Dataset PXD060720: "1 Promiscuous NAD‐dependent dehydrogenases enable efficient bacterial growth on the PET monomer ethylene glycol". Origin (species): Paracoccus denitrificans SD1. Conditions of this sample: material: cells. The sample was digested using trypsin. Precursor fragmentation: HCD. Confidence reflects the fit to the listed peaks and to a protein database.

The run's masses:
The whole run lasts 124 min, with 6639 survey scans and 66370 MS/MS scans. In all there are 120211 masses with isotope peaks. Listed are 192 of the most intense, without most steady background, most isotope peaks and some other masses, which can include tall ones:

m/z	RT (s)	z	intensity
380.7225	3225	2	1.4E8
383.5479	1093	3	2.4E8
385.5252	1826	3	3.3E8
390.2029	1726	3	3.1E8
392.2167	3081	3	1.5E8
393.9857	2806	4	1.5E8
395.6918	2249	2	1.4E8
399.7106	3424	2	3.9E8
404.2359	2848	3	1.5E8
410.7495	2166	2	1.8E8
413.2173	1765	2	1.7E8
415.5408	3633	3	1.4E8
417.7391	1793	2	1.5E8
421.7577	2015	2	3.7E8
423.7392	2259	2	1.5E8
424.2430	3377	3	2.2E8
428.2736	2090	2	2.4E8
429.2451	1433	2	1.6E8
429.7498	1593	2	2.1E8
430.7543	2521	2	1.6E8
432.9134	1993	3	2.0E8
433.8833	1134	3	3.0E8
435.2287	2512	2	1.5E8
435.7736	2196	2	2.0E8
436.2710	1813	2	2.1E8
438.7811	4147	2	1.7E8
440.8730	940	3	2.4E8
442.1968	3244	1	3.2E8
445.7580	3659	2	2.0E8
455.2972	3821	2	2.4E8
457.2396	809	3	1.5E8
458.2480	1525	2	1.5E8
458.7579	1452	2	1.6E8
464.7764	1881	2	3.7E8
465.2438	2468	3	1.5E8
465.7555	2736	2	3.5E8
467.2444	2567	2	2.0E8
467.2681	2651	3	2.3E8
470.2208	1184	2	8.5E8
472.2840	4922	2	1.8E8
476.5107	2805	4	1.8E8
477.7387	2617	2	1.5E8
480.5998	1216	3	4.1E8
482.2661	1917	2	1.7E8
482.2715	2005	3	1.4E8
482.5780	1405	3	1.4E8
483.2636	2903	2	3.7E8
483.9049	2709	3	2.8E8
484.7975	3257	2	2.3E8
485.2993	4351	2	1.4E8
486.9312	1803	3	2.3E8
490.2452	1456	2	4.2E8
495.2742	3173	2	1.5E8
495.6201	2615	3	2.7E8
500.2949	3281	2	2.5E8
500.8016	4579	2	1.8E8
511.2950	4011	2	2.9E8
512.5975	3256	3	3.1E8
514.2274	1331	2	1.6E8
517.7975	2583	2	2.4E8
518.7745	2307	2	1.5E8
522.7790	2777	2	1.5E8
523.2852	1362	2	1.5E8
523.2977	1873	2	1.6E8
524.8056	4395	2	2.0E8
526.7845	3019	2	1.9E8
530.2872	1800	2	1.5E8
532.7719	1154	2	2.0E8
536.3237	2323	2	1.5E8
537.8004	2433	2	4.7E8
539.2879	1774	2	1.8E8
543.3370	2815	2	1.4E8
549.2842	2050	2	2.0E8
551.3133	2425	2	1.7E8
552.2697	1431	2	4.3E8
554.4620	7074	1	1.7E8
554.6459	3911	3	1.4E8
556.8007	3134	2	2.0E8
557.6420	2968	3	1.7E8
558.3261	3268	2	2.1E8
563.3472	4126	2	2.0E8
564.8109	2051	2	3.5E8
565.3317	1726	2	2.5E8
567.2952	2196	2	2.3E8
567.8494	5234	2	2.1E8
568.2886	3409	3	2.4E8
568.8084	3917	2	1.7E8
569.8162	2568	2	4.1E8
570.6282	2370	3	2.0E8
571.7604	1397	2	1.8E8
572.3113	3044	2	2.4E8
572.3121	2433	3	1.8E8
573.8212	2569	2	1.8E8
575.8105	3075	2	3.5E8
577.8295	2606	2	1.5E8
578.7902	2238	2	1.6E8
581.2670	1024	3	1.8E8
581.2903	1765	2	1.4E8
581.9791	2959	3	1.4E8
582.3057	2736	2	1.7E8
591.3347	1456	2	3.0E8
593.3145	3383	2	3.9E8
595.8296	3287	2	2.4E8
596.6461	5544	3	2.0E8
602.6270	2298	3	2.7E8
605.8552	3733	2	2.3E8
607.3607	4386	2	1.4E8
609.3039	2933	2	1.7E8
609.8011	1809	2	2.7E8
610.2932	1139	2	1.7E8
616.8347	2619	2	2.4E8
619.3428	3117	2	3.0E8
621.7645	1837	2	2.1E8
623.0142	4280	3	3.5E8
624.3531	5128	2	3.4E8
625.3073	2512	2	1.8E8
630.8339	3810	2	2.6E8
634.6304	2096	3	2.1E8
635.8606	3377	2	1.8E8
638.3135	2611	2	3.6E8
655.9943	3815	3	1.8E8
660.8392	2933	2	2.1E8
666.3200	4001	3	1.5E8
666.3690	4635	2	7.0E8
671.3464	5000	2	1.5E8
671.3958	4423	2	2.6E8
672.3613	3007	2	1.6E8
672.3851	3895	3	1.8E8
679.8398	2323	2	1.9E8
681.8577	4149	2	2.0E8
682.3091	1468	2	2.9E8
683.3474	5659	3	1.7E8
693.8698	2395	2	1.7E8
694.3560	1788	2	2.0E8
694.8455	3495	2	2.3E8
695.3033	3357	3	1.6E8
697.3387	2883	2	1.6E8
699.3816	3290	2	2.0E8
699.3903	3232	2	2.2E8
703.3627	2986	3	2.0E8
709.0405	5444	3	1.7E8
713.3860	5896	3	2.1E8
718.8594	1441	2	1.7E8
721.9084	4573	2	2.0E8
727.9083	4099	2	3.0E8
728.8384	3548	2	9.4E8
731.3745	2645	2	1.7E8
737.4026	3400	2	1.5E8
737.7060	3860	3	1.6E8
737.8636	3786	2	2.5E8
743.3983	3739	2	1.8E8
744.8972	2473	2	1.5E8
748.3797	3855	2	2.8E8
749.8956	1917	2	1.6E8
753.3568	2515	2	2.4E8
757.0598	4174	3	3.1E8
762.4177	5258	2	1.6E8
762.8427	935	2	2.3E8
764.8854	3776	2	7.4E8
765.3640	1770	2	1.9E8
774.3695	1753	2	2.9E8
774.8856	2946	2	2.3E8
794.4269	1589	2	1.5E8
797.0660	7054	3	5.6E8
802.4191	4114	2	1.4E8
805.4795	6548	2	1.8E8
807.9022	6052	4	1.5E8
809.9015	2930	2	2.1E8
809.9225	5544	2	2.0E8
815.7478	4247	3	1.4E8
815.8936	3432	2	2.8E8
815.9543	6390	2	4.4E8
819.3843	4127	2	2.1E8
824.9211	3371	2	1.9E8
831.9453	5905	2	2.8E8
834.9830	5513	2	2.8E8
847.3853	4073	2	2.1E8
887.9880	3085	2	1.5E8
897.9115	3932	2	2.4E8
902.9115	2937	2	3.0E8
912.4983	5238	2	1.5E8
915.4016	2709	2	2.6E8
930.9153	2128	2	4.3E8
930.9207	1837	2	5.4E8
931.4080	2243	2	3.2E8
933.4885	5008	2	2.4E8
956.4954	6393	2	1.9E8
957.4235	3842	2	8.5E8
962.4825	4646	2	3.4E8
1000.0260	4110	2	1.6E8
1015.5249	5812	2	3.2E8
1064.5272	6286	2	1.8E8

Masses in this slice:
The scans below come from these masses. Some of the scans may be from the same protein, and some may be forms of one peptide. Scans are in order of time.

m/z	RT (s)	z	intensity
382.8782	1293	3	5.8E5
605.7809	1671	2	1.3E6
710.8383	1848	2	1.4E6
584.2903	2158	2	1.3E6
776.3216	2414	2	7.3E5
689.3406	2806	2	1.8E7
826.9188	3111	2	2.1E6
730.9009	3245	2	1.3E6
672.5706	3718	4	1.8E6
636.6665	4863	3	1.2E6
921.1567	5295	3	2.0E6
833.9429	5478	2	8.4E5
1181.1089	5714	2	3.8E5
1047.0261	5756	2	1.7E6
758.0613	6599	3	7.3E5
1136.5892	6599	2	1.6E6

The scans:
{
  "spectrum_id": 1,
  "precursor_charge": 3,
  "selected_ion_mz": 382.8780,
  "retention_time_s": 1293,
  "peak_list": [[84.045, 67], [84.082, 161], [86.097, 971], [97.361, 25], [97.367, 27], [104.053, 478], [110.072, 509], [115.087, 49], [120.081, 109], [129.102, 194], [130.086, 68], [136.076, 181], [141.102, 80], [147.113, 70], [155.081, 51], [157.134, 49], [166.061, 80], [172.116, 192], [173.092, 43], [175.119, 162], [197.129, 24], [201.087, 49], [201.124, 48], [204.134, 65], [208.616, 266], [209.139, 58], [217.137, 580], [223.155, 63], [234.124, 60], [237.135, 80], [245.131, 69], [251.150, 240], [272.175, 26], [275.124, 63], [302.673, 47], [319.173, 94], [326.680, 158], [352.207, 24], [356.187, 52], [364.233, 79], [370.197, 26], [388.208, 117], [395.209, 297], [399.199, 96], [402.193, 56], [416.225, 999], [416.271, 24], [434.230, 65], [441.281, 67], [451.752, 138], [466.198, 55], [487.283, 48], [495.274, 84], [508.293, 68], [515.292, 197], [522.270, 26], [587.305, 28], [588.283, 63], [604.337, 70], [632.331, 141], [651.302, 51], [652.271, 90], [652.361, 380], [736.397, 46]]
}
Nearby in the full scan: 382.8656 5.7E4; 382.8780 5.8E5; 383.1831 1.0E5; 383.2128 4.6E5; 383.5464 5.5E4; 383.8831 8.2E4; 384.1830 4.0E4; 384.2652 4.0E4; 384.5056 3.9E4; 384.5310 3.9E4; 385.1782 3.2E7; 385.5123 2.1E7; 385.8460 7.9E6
Suggested sequence: MILHHVPGSR
Conf.: near certain, 99%
Peak assignments: 86.097 = imm. L/I, 104.053 = imm. M, 110.072 = imm. H, 155.081 = int PG, 175.119 = y1+, 197.129 = int VP, 208.616 = y4++, 209.139 = int HV-CO, 217.137 = a2+, 223.155 = int LH-CO, 237.135 = int HV, 245.131 = b2+, 251.150 = int LH, 275.124 = int HH, 319.173 = y3+, 326.680 = y6++, 364.233 = int ILH, 388.208 = int LHH, 395.209 = y7++, 399.199 = y4-NH3+, 416.225 = y4+, 451.752 = y8++, 495.274 = b4+, 508.293 = y9++, 515.292 = y5+, 604.337 = a5+, 632.331 = b5+

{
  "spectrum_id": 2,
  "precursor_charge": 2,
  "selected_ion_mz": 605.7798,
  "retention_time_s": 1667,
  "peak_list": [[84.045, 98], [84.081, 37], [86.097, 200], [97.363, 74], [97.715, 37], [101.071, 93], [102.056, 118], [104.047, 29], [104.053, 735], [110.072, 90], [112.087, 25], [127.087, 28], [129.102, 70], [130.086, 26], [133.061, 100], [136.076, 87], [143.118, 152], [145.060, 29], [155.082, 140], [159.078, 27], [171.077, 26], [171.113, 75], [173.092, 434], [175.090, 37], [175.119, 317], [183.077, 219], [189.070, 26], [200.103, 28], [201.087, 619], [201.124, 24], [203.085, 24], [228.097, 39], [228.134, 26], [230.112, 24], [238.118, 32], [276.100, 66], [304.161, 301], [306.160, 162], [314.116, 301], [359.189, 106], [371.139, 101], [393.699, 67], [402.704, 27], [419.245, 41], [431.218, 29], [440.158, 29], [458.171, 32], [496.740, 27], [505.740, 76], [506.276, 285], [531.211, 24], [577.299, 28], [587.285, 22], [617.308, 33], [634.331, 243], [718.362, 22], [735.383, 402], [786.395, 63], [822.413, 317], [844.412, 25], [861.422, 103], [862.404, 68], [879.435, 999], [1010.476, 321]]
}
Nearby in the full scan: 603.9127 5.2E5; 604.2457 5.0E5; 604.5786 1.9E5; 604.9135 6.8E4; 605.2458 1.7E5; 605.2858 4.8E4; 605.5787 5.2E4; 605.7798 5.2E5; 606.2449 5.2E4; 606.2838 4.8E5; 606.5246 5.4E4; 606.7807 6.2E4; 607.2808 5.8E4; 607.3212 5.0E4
Suggested sequence: EAMGSTQSIMR
Conf.: near certain, 99%
Peak assignments: 84.045 = imm. E-H2O, 86.097 = imm. L/I, 101.071 = imm. Q, 102.056 = a1+, 104.053 = imm. M, 112.087 = imm. R-NH3, 145.060 = int GS, 173.092 = a2+, 175.090 = int AM-CO, 175.119 = y1+, 183.077 = b2-H2O+, 189.070 = int MG, 201.087 = b2+, 201.124 = int SI, 203.085 = int AM, 230.112 = int TQ, 276.100 = int MGS, 306.160 = y2+, 314.116 = b3-H2O+, 359.189 = y6-H2O++, 371.139 = b4-H2O+, 402.704 = y7-H2O++, 419.245 = y3+, 431.218 = y8-H2O++, 458.171 = b5-H2O+, 496.740 = y9-H2O++, 505.740 = y9++, 506.276 = y4+, 617.308 = y5-NH3+, 634.331 = y5+, 718.362 = y6-NH3+, 735.383 = y6+, 822.413 = y7+, 861.422 = y8-H2O+, 862.404 = y8-NH3+, 879.435 = y8+, 1010.476 = y9+

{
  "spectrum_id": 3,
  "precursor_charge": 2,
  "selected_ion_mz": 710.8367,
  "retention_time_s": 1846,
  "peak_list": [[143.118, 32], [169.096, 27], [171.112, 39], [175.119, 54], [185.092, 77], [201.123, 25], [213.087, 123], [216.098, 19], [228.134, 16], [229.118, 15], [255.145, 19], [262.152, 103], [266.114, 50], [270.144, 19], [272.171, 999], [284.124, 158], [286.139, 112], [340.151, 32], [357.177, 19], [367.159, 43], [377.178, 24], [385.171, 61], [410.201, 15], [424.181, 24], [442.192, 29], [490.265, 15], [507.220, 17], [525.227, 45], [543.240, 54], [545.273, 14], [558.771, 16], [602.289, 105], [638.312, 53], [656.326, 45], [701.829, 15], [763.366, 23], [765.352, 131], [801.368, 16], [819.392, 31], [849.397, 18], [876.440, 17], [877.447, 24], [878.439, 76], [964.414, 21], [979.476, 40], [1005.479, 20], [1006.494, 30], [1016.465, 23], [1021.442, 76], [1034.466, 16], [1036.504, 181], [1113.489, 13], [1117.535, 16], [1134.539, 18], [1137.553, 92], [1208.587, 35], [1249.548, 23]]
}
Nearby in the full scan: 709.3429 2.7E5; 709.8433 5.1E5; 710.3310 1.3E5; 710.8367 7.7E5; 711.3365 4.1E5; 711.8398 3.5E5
Suggested sequence: DPATGTLYGASDPR
Conf.: near certain, 99%
Peak assignments: 169.096 = int PA, 175.119 = y1+, 185.092 = a2+, 213.087 = b2+, 216.098 = int GAS, 255.145 = y2-NH3+, 266.114 = b3-H2O+, 270.144 = int PAT, 272.171 = y2+, 284.124 = b3+, 357.177 = a4+, 367.159 = b4-H2O+, 385.171 = b4+, 424.181 = b5-H2O+, 442.192 = b5+, 525.227 = b6-H2O+, 543.240 = b6+, 545.273 = y5+, 602.289 = y6+, 638.312 = b7-H2O+, 656.326 = b7+, 701.829 = prec-H2O++, 765.352 = y7+, 819.392 = b8+, 878.439 = y8+, 979.476 = y9+, 1016.465 = b11-H2O+, 1036.504 = y10+, 1137.553 = y11+, 1208.587 = y12+

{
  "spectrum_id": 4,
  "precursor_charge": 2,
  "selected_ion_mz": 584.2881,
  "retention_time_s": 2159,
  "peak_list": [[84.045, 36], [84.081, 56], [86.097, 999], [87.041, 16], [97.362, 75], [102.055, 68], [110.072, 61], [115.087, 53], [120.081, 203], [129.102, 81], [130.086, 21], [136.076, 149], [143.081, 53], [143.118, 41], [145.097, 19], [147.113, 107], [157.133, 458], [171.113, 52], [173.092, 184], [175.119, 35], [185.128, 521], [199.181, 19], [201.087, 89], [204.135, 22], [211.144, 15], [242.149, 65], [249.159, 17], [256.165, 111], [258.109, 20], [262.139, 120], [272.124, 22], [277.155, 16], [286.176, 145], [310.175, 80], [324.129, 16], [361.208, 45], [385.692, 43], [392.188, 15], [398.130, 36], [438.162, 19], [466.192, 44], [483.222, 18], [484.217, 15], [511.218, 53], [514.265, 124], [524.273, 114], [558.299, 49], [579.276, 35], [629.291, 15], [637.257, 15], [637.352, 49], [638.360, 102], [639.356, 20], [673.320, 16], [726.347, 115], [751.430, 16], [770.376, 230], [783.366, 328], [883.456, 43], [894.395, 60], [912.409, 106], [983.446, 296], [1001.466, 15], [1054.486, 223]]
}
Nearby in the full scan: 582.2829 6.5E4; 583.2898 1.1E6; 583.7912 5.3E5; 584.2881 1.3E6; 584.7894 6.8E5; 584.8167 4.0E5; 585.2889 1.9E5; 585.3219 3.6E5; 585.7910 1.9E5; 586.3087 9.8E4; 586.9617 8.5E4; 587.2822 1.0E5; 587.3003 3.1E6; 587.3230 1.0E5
Suggested sequence: IAAEGPDGFYK
Conf.: near certain, 99%
Peak assignments: 84.045 = imm. E-H2O, 84.081 = imm. K-NH3, 86.097 = imm. L/I, 102.055 = imm. E, 115.087 = int AA-CO, 120.081 = imm. F, 129.102 = y1-H2O+, 130.086 = y1-NH3+, 136.076 = imm. Y, 143.081 = int AA, 147.113 = y1+, 157.133 = a2+, 173.092 = int AE-CO, 185.128 = b2+, 201.087 = int AE, 256.165 = b3+, 258.109 = int AEG, 272.124 = int AAE, 310.175 = y2+, 392.188 = y7++, 483.222 = y9-H2O++, 514.265 = y4+, 629.291 = y5+, 726.347 = y6+, 783.366 = y7+, 894.395 = y8-H2O+, 912.409 = y8+, 983.446 = y9+, 1054.486 = y10+

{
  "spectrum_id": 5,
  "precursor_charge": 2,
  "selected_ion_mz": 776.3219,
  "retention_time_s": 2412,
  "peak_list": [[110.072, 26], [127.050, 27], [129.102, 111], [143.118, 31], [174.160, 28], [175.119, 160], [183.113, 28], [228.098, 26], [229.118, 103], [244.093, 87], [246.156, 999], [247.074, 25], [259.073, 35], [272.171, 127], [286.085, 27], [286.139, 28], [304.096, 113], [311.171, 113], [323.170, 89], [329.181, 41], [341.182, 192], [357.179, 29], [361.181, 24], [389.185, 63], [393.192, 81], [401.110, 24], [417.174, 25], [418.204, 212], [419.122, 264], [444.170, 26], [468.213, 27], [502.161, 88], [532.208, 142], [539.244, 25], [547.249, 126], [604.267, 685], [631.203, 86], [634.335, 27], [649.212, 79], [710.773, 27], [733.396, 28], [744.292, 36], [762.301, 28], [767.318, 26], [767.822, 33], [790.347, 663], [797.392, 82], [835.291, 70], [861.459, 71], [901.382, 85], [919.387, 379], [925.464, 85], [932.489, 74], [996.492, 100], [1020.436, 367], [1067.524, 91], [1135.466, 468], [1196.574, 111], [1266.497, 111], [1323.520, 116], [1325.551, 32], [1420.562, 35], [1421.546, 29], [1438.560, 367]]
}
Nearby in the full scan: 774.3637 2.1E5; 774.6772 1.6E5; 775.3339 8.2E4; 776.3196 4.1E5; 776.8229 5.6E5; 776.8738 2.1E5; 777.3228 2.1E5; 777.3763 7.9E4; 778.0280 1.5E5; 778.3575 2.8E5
Suggested sequence: IN[Deamidated]GMDTEWGEGDAR
Conf.: near certain, 99%
Peak assignments: 175.119 = y1+, 229.118 = b2+, 244.093 = int GEG, 246.156 = y2+, 247.074 = int MD, 286.139 = b3+, 304.096 = int N[Deamidated]GM, 361.181 = y3+, 389.185 = a4+, 417.174 = b4+, 418.204 = y4+, 419.122 = int N[Deamidated]GMD, 532.208 = b5+, 547.249 = y5+, 604.267 = y6+, 710.773 = y13-H2O++, 744.292 = b7-H2O+, 762.301 = b7+, 767.318 = prec-H2O++, 767.822 = prec-NH3++, 790.347 = y7+, 901.382 = y8-H2O+, 919.387 = y8+, 1020.436 = y9+, 1135.466 = y10+, 1266.497 = y11+, 1323.520 = y12+, 1420.562 = y13-H2O+, 1421.546 = y13-NH3+, 1438.560 = y13+

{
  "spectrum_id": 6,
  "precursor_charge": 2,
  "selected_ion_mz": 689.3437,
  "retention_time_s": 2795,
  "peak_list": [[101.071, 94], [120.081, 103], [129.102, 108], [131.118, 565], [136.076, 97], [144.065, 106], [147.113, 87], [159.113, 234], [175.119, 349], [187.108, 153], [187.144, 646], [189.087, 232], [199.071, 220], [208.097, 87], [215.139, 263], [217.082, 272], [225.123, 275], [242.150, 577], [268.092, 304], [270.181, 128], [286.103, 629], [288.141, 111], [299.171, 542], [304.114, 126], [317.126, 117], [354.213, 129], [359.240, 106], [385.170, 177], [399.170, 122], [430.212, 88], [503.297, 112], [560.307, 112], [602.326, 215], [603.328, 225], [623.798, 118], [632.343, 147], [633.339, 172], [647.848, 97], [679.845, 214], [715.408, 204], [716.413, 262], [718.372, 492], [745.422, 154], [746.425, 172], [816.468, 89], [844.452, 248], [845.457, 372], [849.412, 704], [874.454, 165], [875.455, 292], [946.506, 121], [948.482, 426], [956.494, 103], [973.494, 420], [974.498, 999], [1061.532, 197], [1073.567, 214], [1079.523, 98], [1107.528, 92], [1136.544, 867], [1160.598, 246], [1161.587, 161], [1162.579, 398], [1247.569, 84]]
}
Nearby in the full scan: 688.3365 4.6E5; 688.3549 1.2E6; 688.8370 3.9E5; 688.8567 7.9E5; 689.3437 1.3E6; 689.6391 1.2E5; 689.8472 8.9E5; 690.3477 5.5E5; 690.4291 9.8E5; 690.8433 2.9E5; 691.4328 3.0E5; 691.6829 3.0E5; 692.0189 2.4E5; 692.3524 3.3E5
Suggested sequence: LQGMVMGTNDLAK
Conf.: near certain, 99%
Peak assignments: 101.071 = imm. Q, 129.102 = y1-H2O+, 147.113 = y1+, 225.123 = b2-NH3+, 242.150 = b2+, 299.171 = b3+, 317.126 = int QGM, 430.212 = b4+, 560.307 = y5+, 623.798 = y12-H2O++, 718.372 = y7+, 849.412 = y8+, 948.482 = y9+, 1079.523 = y10+, 1136.544 = y11+, 1247.569 = y12-NH3+
Likely co-fragmented peptide: DTSVEEINEAIR [z=2] - 175.119 = y1+, 217.082 = b2+, 304.114 = b3+, 359.240 = y3+, 602.326 = y5+, 715.408 = y6+, 844.452 = y7+, 973.494 = y8+

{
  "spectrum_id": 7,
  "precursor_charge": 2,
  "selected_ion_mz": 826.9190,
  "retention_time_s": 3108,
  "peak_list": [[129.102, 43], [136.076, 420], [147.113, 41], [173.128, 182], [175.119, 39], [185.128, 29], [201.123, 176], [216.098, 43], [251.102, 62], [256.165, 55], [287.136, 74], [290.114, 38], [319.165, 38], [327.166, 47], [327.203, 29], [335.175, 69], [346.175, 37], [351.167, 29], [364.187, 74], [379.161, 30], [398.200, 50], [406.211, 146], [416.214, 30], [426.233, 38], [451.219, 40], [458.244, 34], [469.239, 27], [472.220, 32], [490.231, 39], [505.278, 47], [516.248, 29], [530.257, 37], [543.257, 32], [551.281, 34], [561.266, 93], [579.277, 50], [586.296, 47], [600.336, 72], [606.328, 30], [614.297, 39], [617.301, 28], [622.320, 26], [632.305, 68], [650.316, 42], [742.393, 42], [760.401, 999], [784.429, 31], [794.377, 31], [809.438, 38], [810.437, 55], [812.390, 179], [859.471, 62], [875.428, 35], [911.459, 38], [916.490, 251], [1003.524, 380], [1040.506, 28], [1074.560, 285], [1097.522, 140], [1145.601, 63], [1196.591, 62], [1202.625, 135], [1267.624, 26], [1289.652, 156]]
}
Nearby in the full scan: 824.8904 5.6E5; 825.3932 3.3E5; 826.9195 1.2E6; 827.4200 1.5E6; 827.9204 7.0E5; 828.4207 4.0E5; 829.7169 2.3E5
Suggested sequence: SLYSGAASGVPGTVAGMK
Conf.: near certain, 99%
Peak assignments: 129.102 = y1-H2O+, 136.076 = imm. Y, 147.113 = y1+, 173.128 = a2+, 201.123 = b2+, 216.098 = int SGA, 251.102 = int YS, 287.136 = int SGAA, 335.175 = y3+, 346.175 = b3-H2O+, 364.187 = b3+, 379.161 = int YSGA, 406.211 = y4+, 426.233 = int PGTVA, 451.219 = b4+, 490.231 = b5-H2O+, 505.278 = y5+, 551.281 = a6+, 561.266 = b6-H2O+, 579.277 = b6+, 606.328 = y6+, 622.320 = a7+, 632.305 = b7-H2O+, 650.316 = b7+, 742.393 = y8-H2O+, 760.401 = y8+, 859.471 = y9+, 875.428 = b10-H2O+, 916.490 = y10+, 1003.524 = y11+, 1074.560 = y12+, 1145.601 = y13+, 1202.625 = y14+, 1289.652 = y15+

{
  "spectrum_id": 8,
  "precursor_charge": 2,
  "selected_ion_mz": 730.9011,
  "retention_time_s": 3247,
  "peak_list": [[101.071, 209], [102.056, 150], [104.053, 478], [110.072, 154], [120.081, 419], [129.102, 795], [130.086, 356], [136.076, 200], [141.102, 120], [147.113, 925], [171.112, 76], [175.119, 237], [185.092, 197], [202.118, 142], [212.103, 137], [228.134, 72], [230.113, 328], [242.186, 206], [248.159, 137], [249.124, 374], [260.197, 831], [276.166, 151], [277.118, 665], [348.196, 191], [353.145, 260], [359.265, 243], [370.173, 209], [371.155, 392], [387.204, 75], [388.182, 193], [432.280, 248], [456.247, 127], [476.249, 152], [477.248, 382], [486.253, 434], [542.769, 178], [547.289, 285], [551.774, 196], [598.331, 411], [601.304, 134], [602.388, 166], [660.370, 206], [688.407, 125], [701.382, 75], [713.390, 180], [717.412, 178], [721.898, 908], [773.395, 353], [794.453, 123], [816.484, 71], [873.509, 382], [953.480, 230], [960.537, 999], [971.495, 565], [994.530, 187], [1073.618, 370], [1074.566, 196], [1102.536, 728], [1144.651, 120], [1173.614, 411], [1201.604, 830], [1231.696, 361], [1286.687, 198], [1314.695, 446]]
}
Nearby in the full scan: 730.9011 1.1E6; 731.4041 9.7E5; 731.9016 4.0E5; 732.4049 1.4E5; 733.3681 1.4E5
Suggested sequence: RPLSSMTPTMVLK
Conf.: very likely, 90%
Peak assignments: 104.053 = imm. M, 129.102 = y1-H2O+, 130.086 = y1-NH3+, 147.113 = y1+, 242.186 = y2-H2O+, 260.197 = y2+, 359.265 = y3+, 387.204 = b7++, 477.248 = b9-H2O++, 486.253 = b9++, 542.769 = b10-H2O++, 551.774 = b10++, 601.304 = b11++, 688.407 = y6+, 721.898 = prec-H2O++, 773.395 = b7+, 953.480 = b9-H2O+, 971.495 = b9+, 1102.536 = b10+, 1173.614 = a11+, 1201.604 = b11+, 1286.687 = y12-H2O+, 1314.695 = b12+

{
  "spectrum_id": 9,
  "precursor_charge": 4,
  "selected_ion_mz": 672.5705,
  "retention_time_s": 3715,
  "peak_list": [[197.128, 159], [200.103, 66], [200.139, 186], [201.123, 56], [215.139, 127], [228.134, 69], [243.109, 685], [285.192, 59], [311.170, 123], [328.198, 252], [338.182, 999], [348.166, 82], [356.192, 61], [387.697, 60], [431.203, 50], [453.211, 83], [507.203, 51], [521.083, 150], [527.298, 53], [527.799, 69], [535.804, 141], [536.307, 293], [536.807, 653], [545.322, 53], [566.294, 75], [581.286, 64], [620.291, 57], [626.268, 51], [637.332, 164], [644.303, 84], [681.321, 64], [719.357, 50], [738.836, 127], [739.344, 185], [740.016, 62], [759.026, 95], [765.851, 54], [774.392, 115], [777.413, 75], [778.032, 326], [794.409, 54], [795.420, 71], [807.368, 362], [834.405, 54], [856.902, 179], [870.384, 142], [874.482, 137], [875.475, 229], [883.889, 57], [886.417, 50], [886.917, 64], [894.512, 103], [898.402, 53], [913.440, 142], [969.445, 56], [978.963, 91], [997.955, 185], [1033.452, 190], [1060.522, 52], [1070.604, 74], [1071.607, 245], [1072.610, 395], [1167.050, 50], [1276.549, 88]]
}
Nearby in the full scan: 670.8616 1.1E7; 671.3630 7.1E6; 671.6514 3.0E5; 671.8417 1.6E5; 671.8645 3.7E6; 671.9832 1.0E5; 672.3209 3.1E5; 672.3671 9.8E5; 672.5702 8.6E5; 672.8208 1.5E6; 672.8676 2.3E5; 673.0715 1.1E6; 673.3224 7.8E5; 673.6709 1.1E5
Suggested sequence: AGNIGGGGFMLVHDAETGQTHAIDYR
Conf.: near certain, 99%
Peak assignments: 200.139 = int NI-CO, 228.134 = int NI, 243.109 = b3+, 328.198 = a4+, 338.182 = y2+, 356.192 = b4+, 387.697 = y6++, 453.211 = y3+, 566.294 = y4+, 581.286 = y10++, 637.332 = y5+, 681.321 = y12++, 738.836 = y13++, 739.344 = y13++ 13C, 740.016 = y20+++, 759.026 = y21+++, 774.392 = y6+, 778.032 = y22+++, 807.368 = y14++, 856.902 = y15++, 898.402 = b19-NH3++, 913.440 = y16++, 978.963 = y17++, 1060.522 = y9+, 1167.050 = b24-NH3++

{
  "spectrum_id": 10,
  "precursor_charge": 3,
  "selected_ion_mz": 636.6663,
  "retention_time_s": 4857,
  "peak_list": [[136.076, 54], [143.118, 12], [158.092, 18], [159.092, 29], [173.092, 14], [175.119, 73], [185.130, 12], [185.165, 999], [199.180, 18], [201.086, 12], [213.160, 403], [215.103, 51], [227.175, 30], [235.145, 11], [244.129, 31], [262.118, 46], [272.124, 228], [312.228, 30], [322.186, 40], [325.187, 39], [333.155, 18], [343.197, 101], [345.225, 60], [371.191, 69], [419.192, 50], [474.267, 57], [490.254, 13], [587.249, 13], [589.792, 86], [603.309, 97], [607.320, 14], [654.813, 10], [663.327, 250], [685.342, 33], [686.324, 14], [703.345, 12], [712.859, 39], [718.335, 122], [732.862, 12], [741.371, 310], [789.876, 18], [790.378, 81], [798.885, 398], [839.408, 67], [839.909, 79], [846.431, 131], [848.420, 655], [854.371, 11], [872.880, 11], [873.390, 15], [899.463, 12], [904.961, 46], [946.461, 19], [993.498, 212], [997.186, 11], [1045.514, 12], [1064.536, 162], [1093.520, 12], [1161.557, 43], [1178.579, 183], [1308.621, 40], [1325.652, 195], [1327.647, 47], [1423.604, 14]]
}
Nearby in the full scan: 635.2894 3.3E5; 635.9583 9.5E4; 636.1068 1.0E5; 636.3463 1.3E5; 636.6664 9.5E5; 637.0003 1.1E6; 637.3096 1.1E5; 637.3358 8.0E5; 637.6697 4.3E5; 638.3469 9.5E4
Suggested sequence: VIVDGVFNAFKDEEGLR
Conf.: near certain, 99%
Peak assignments: 158.092 = y1-NH3+, 175.119 = y1+, 185.165 = a2+, 213.160 = b2+, 215.103 = int VD, 244.129 = int KD, 262.118 = int FN, 272.124 = int VDG, 312.228 = b3+, 333.155 = int FNA, 345.225 = y3+, 371.191 = int VDGV, 419.192 = int DGVF, 474.267 = y4+, 589.792 = y10++, 603.309 = y5+, 654.813 = y11-NH3++, 663.327 = y11++, 712.859 = y12++, 718.335 = y6+, 732.862 = y13-NH3++, 741.371 = y13++, 789.876 = y14-H2O++, 790.378 = y14-NH3++, 798.885 = y14++, 839.408 = y15-H2O++, 839.909 = y15-NH3++, 846.431 = y7+, 848.420 = y15++, 904.961 = y16++, 993.498 = y8+, 1064.536 = y9+, 1161.557 = y10-NH3+, 1178.579 = y10+, 1308.621 = y11-NH3+, 1325.652 = y11+

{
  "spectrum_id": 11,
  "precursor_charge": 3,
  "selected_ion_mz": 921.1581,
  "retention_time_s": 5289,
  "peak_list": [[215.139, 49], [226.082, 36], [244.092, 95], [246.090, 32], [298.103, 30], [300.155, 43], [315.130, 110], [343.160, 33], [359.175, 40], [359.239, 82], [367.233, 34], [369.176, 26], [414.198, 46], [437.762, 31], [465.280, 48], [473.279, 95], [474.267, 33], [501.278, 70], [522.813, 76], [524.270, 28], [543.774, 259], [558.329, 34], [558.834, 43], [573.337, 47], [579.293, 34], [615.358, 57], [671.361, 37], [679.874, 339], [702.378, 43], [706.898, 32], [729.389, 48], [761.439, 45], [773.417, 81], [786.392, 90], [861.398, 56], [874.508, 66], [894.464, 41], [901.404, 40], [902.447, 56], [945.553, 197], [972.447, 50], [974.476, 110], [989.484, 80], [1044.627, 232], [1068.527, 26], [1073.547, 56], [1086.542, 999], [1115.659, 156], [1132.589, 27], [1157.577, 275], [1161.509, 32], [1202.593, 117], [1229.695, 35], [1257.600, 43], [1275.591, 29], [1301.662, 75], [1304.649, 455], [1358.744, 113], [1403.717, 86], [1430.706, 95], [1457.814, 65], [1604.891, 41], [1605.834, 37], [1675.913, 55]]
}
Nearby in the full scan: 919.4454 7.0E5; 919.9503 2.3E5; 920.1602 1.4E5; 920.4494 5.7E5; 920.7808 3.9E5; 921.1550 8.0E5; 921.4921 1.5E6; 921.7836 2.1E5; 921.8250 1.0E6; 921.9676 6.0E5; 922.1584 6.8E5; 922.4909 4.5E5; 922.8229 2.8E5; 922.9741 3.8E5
Suggested sequence: TLIHPAQLAVANEVFAPSEAEVDLAR
Conf.: near certain, 99%
Peak assignments: 215.139 = b2+, 226.082 = int NE-H2O, 244.092 = int NE, 315.130 = int ANE, 343.160 = int NEV, 359.239 = y3+, 414.198 = int VANE, 437.762 = b8++, 465.280 = b4+, 473.279 = b9++, 474.267 = y4+, 522.813 = b10++, 543.774 = y10++, 558.329 = b11++, 558.834 = b11++ 13C, 573.337 = y5+, 579.293 = y11++, 615.358 = b12++, 671.361 = b13-NH3++, 679.874 = b13++, 702.378 = y6+, 761.439 = b7+, 773.417 = y7+, 874.508 = b8+, 902.447 = y8+, 945.553 = b9+, 989.484 = y9+, 1044.627 = b10+, 1068.527 = y10-H2O+, 1086.542 = y10+, 1115.659 = b11+, 1157.577 = y11+, 1229.695 = b12+, 1304.649 = y12+, 1358.744 = b13+, 1403.717 = y13+, 1457.814 = b14+, 1604.891 = b15+, 1675.913 = b16+
Likely co-fragmented peptide: ELGLEVEVLEEDELAR [z=2] - 300.155 = b3+, 861.398 = y7+, 974.476 = y8+, 1073.547 = y9+, 1202.593 = y10+, 1301.662 = y11+, 1430.706 = y12+

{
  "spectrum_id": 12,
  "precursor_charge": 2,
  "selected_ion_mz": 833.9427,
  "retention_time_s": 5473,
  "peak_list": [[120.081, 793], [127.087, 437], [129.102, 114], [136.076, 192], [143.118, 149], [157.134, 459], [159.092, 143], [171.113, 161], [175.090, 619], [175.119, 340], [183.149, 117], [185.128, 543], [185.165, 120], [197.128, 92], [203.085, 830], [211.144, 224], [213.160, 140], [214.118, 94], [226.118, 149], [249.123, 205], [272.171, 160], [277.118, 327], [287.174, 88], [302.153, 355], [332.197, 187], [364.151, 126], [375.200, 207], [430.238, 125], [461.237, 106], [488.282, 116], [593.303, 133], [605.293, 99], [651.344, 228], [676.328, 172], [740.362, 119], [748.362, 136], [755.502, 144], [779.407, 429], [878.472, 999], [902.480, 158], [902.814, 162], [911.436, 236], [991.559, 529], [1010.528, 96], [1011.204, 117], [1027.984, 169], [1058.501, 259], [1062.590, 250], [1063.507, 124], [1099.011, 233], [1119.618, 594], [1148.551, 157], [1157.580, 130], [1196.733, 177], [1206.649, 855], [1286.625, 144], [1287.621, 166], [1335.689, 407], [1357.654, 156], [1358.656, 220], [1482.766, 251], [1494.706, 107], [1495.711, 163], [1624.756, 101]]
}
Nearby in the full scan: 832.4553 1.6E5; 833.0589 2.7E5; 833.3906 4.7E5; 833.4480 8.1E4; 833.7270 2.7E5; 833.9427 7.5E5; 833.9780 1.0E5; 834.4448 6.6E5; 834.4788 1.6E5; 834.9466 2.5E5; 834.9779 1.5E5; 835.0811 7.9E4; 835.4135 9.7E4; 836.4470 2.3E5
Suggested sequence: AIFESGAIVQYLAER
Conf.: near certain, 99%
Peak assignments: 120.081 = imm. F, 136.076 = imm. Y, 157.134 = a2+, 175.119 = y1+, 185.128 = b2+, 185.165 = int IV-CO, 213.160 = int IV, 249.123 = int FE-CO, 277.118 = int FE, 332.197 = b3+, 364.151 = int FES, 375.200 = y3+, 461.237 = b4+, 488.282 = y4+, 605.293 = b6+, 651.344 = y5+, 676.328 = b7+, 779.407 = y6+, 878.472 = y7+, 991.559 = y8+, 1062.590 = y9+, 1119.618 = y10+, 1206.649 = y11+, 1335.689 = y12+, 1482.766 = y13+
Likely co-fragmented peptide: AMVAAGEMLEHAEVFGNFYGTPR [z=3] - 203.085 = b2+, 272.171 = y2+, 302.153 = b3+, 430.238 = y4+, 593.303 = y5+, 911.436 = y8+, 1058.501 = y9+, 1157.580 = y10+, 1286.625 = y11+, 1357.654 = y12+, 1494.706 = y13+

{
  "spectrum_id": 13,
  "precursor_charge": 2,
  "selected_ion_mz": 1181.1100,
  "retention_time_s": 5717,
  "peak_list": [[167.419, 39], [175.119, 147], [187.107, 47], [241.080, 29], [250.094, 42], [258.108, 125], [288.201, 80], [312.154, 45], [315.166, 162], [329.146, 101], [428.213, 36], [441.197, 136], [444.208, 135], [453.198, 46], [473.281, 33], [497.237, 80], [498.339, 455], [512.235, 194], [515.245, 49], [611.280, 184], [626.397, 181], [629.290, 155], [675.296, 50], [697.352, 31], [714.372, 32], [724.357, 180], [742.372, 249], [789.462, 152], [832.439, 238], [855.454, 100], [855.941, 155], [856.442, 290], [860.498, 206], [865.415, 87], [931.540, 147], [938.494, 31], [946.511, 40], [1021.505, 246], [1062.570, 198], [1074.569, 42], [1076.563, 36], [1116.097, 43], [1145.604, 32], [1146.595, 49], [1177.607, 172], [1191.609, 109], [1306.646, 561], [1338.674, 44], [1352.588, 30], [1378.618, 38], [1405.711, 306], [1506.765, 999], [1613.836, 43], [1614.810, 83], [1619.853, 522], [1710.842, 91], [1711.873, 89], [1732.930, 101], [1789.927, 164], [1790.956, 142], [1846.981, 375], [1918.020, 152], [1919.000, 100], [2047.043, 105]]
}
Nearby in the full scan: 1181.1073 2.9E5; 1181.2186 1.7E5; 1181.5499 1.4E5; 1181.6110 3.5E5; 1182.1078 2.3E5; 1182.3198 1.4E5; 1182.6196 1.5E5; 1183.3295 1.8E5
Suggested sequence: SVQEAGGLITVEDMAAYQPILR
Conf.: near certain, 99%
Peak assignments: 175.119 = y1+, 187.107 = b2+, 258.108 = int QE, 288.201 = y2+, 315.166 = b3+, 329.146 = int QEA, 428.213 = int VQEA, 444.208 = b4+, 497.237 = b5-H2O+, 498.339 = y4+, 515.245 = b5+, 611.280 = b7-H2O+, 626.397 = y5+, 629.290 = b7+, 714.372 = a8+, 724.357 = b8-H2O+, 742.372 = b8+, 789.462 = y6+, 855.454 = b9+, 860.498 = y7+, 931.540 = y8+, 938.494 = b10-H2O+, 1062.570 = y9+, 1177.607 = y10+, 1306.646 = y11+, 1405.711 = y12+, 1506.765 = y13+, 1619.853 = y14+, 1732.930 = y15+, 1789.927 = y16+, 1846.981 = y17+, 1918.020 = y18+, 2047.043 = y19+

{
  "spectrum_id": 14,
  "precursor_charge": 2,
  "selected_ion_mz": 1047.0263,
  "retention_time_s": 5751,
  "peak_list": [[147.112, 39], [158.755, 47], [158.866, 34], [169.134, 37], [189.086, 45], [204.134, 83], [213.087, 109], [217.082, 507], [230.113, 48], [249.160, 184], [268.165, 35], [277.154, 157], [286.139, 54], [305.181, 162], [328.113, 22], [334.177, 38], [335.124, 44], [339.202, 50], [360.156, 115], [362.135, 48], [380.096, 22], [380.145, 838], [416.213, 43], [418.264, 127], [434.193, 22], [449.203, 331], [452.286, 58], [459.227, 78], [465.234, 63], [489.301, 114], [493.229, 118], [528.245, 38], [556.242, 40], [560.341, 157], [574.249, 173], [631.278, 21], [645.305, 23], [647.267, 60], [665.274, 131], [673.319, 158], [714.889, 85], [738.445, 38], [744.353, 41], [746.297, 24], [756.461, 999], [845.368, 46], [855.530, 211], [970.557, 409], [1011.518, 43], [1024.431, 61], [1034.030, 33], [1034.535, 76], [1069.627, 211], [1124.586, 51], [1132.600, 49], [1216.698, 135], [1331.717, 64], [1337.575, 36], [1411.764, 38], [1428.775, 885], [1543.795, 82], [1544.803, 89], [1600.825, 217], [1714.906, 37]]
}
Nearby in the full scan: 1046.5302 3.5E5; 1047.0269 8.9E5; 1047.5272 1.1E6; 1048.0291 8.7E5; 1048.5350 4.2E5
Suggested sequence: SEYLGDPDFVDVPVAALTGK
Conf.: near certain, 99%
Peak assignments: 147.112 = y1+, 189.086 = a2+, 204.134 = y2+, 213.087 = int DP, 217.082 = b2+, 249.160 = int YL-CO, 268.165 = int PVA, 277.154 = int YL, 286.139 = int LGD, 305.181 = y3+, 328.113 = int DPD, 334.177 = int YLG, 339.202 = int PVAA, 360.156 = int PDF, 362.135 = b3-H2O+, 380.145 = b3+, 418.264 = y4+, 449.203 = int YLGD, 452.286 = int PVAAL, 465.234 = a4+, 489.301 = y5+, 493.229 = b4+, 560.341 = y6+, 574.249 = int PDFVD, 647.267 = b6-H2O+, 665.274 = b6+, 673.319 = int PDFVDV, 714.889 = y14++, 738.445 = y8-H2O+, 756.461 = y8+, 855.530 = y9+, 970.557 = y10+, 1024.431 = b9+, 1069.627 = y11+, 1216.698 = y12+, 1331.717 = y13+, 1337.575 = b12+, 1428.775 = y14+, 1543.795 = y15+, 1544.803 = y15+ 13C, 1600.825 = y16+

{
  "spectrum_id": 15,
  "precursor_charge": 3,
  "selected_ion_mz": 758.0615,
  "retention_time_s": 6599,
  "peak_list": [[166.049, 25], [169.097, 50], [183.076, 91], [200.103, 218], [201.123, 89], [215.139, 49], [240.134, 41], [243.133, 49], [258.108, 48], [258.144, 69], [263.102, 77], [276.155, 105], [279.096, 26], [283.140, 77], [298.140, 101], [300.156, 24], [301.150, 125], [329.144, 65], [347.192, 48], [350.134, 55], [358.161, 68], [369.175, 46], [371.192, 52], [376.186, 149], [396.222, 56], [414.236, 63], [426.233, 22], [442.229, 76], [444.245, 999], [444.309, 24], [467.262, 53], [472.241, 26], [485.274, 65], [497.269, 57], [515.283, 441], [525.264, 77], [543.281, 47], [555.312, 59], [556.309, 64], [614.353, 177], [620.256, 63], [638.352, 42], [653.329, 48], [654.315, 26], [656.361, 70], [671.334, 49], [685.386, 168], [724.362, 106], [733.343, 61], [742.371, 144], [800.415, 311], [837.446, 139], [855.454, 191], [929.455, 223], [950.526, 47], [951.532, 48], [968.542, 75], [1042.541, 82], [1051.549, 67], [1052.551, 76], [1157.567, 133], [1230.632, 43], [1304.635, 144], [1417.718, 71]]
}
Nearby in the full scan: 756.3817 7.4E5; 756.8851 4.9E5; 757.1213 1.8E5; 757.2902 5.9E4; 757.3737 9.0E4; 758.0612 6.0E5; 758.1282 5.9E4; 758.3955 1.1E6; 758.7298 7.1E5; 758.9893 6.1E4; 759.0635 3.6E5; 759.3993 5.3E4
Suggested sequence: AQTLAADAIIFDLEDAVAPAEK
Conf.: near certain, 99%
Peak assignments: 169.097 = int AP, 183.076 = b2-NH3+, 200.103 = b2+, 215.139 = int TL, 240.134 = int APA, 243.133 = int LE, 258.108 = int AAD, 258.144 = y5++, 263.102 = int FD, 276.155 = y2+, 283.140 = b3-H2O+, 298.140 = int PAE, 300.156 = int DAI, 301.150 = b3+, 329.144 = int AADA, 347.192 = y3+, 358.161 = int DLE, 369.175 = int APAE, 371.192 = int LAAD, 376.186 = int IFD, 396.222 = b4-H2O+, 414.236 = b4+, 426.233 = y4-H2O+, 444.245 = y4+, 467.262 = b5-H2O+, 485.274 = b5+, 497.269 = y5-H2O+, 515.283 = y5+, 556.309 = b6+, 614.353 = y6+, 653.329 = b7-H2O+, 671.334 = b7+, 685.386 = y7+, 724.362 = b8-H2O+, 742.371 = b8+, 800.415 = y8+, 837.446 = b9-H2O+, 855.454 = b9+, 929.455 = y9+, 950.526 = b10-H2O+, 951.532 = b10-H2O+ 13C, 968.542 = b10+, 1042.541 = y10+, 1157.567 = y11+, 1230.632 = b12+, 1304.635 = y12+, 1417.718 = y13+

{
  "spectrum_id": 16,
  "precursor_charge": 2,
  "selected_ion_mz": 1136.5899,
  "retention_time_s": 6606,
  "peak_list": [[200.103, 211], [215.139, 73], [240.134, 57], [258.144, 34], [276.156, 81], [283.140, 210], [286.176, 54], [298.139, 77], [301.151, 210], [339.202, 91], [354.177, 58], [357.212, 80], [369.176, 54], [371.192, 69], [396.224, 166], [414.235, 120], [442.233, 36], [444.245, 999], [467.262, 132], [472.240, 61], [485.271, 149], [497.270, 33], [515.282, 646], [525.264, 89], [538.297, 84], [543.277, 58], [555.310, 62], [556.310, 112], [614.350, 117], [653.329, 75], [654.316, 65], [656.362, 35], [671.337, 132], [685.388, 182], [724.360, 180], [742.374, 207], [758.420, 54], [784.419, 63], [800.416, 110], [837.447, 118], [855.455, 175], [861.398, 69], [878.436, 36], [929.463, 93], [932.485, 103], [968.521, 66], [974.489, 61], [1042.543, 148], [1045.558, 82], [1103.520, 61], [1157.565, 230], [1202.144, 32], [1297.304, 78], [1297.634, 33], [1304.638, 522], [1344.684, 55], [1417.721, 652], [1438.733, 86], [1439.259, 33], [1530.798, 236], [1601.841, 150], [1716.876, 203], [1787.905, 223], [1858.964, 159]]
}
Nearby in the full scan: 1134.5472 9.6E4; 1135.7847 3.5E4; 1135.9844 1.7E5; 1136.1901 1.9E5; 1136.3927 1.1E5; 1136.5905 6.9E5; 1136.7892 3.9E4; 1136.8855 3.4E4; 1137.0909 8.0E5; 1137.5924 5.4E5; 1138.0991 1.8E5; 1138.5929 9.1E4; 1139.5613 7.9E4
The same neutral mass as scan 15, in a different charge state and at about the same time. The peaks in common include scan 15's y6+, y7+, y8+, y9+, y10+, y11+, y12+ and y13+.
Suggested sequence: AQTLAADAIIFDLEDAVAPAEK
Conf.: near certain, 99%
Peak assignments: 200.103 = b2+, 215.139 = int TL, 240.134 = int APA, 258.144 = y2-H2O+, 276.156 = y2+, 283.140 = b3-H2O+, 286.176 = int TLA, 298.139 = int PAE, 301.151 = b3+, 339.202 = int AVAP, 357.212 = int TLAA, 369.176 = int APAE, 371.192 = int LAAD, 396.224 = b4-H2O+, 414.235 = b4+, 444.245 = y4+, 467.262 = b5-H2O+, 485.271 = b5+, 497.270 = y5-H2O+, 515.282 = y5+, 538.297 = b6-H2O+, 556.310 = b6+, 614.350 = y6+, 653.329 = b7-H2O+, 654.316 = b7-NH3+, 671.337 = b7+, 685.388 = y7+, 724.360 = b8-H2O+, 742.374 = b8+, 800.416 = y8+, 837.447 = b9-H2O+, 855.455 = b9+, 929.463 = y9+, 1042.543 = y10+, 1157.565 = y11+, 1304.638 = y12+, 1417.721 = y13+, 1530.798 = y14+, 1601.841 = y15+, 1716.876 = y16+, 1787.905 = y17+

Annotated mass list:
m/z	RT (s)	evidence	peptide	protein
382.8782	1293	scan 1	MILHHVPGSR	Glutathione S-transferase, N-terminal domain (A1B863)
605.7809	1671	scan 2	EAMGSTQSIMR	Glutathione hydrolase proenzyme (A1AZS8)
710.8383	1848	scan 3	DPATGTLYGASDPR	Glutathione hydrolase proenzyme (A1AZS8)
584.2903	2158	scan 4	IAAEGPDGFYK	Glutathione hydrolase proenzyme (A1AZS8)
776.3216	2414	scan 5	IN[Deamidated]GMDTEWGEGDAR	Citryl-CoA lyase (A1AZI1)
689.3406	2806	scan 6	LQGMVMGTNDLAK	Citryl-CoA lyase (A1AZI1)
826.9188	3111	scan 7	SLYSGAASGVPGTVAGMK	Glutathione hydrolase proenzyme (A1AZS8)
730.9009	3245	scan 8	RPLSSMTPTMVLK	Glutathione hydrolase proenzyme (A1AZS8)
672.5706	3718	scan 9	AGNIGGGGFMLVHDAETGQTHAIDYR	Glutathione hydrolase proenzyme (A1AZS8)
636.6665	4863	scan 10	VIVDGVFNAFKDEEGLR	Citryl-CoA lyase (A1AZI1)
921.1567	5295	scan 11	TLIHPAQLAVANEVFAPSEAEVDLAR	Citryl-CoA lyase (A1AZI1)
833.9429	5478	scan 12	AIFESGAIVQYLAER	Glutathione S-transferase, N-terminal domain (A1B863)
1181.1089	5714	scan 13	SVQEAGGLITVEDMAAYQPILR	Glutathione hydrolase proenzyme (A1AZS8)
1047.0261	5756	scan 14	SEYLGDPDFVDVPVAALTGK	Glutathione hydrolase proenzyme (A1AZS8)
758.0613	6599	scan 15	AQTLAADAIIFDLEDAVAPAEK	Citryl-CoA lyase (A1AZI1)
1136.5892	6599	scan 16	AQTLAADAIIFDLEDAVAPAEK	Citryl-CoA lyase (A1AZI1)

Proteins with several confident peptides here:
- Scans 1 and 12: 2 peptides of Glutathione S-transferase, N-terminal domain (Pden_3640, A1B863). These scans cover residues 1-10 and 60-74 of its 217 residues.
- Scans 2, 3, 4, 7, 8, 9, 13 and 14: 8 peptides of Glutathione hydrolase proenzyme (Pden_0660, A1AZS8). These scans cover residues 88-113, 137-154, 233-243, 253-274, 337-356, 458-470 and 547-571 of its 580 residues.
- Scans 5, 6, 10, 11, 15 and 16: 5 peptides of Citryl-CoA lyase (Pden_0563, A1AZI1). These scans cover residues 22-43, 67-80, 134-146, 176-192 and 207-232 of its 279 residues.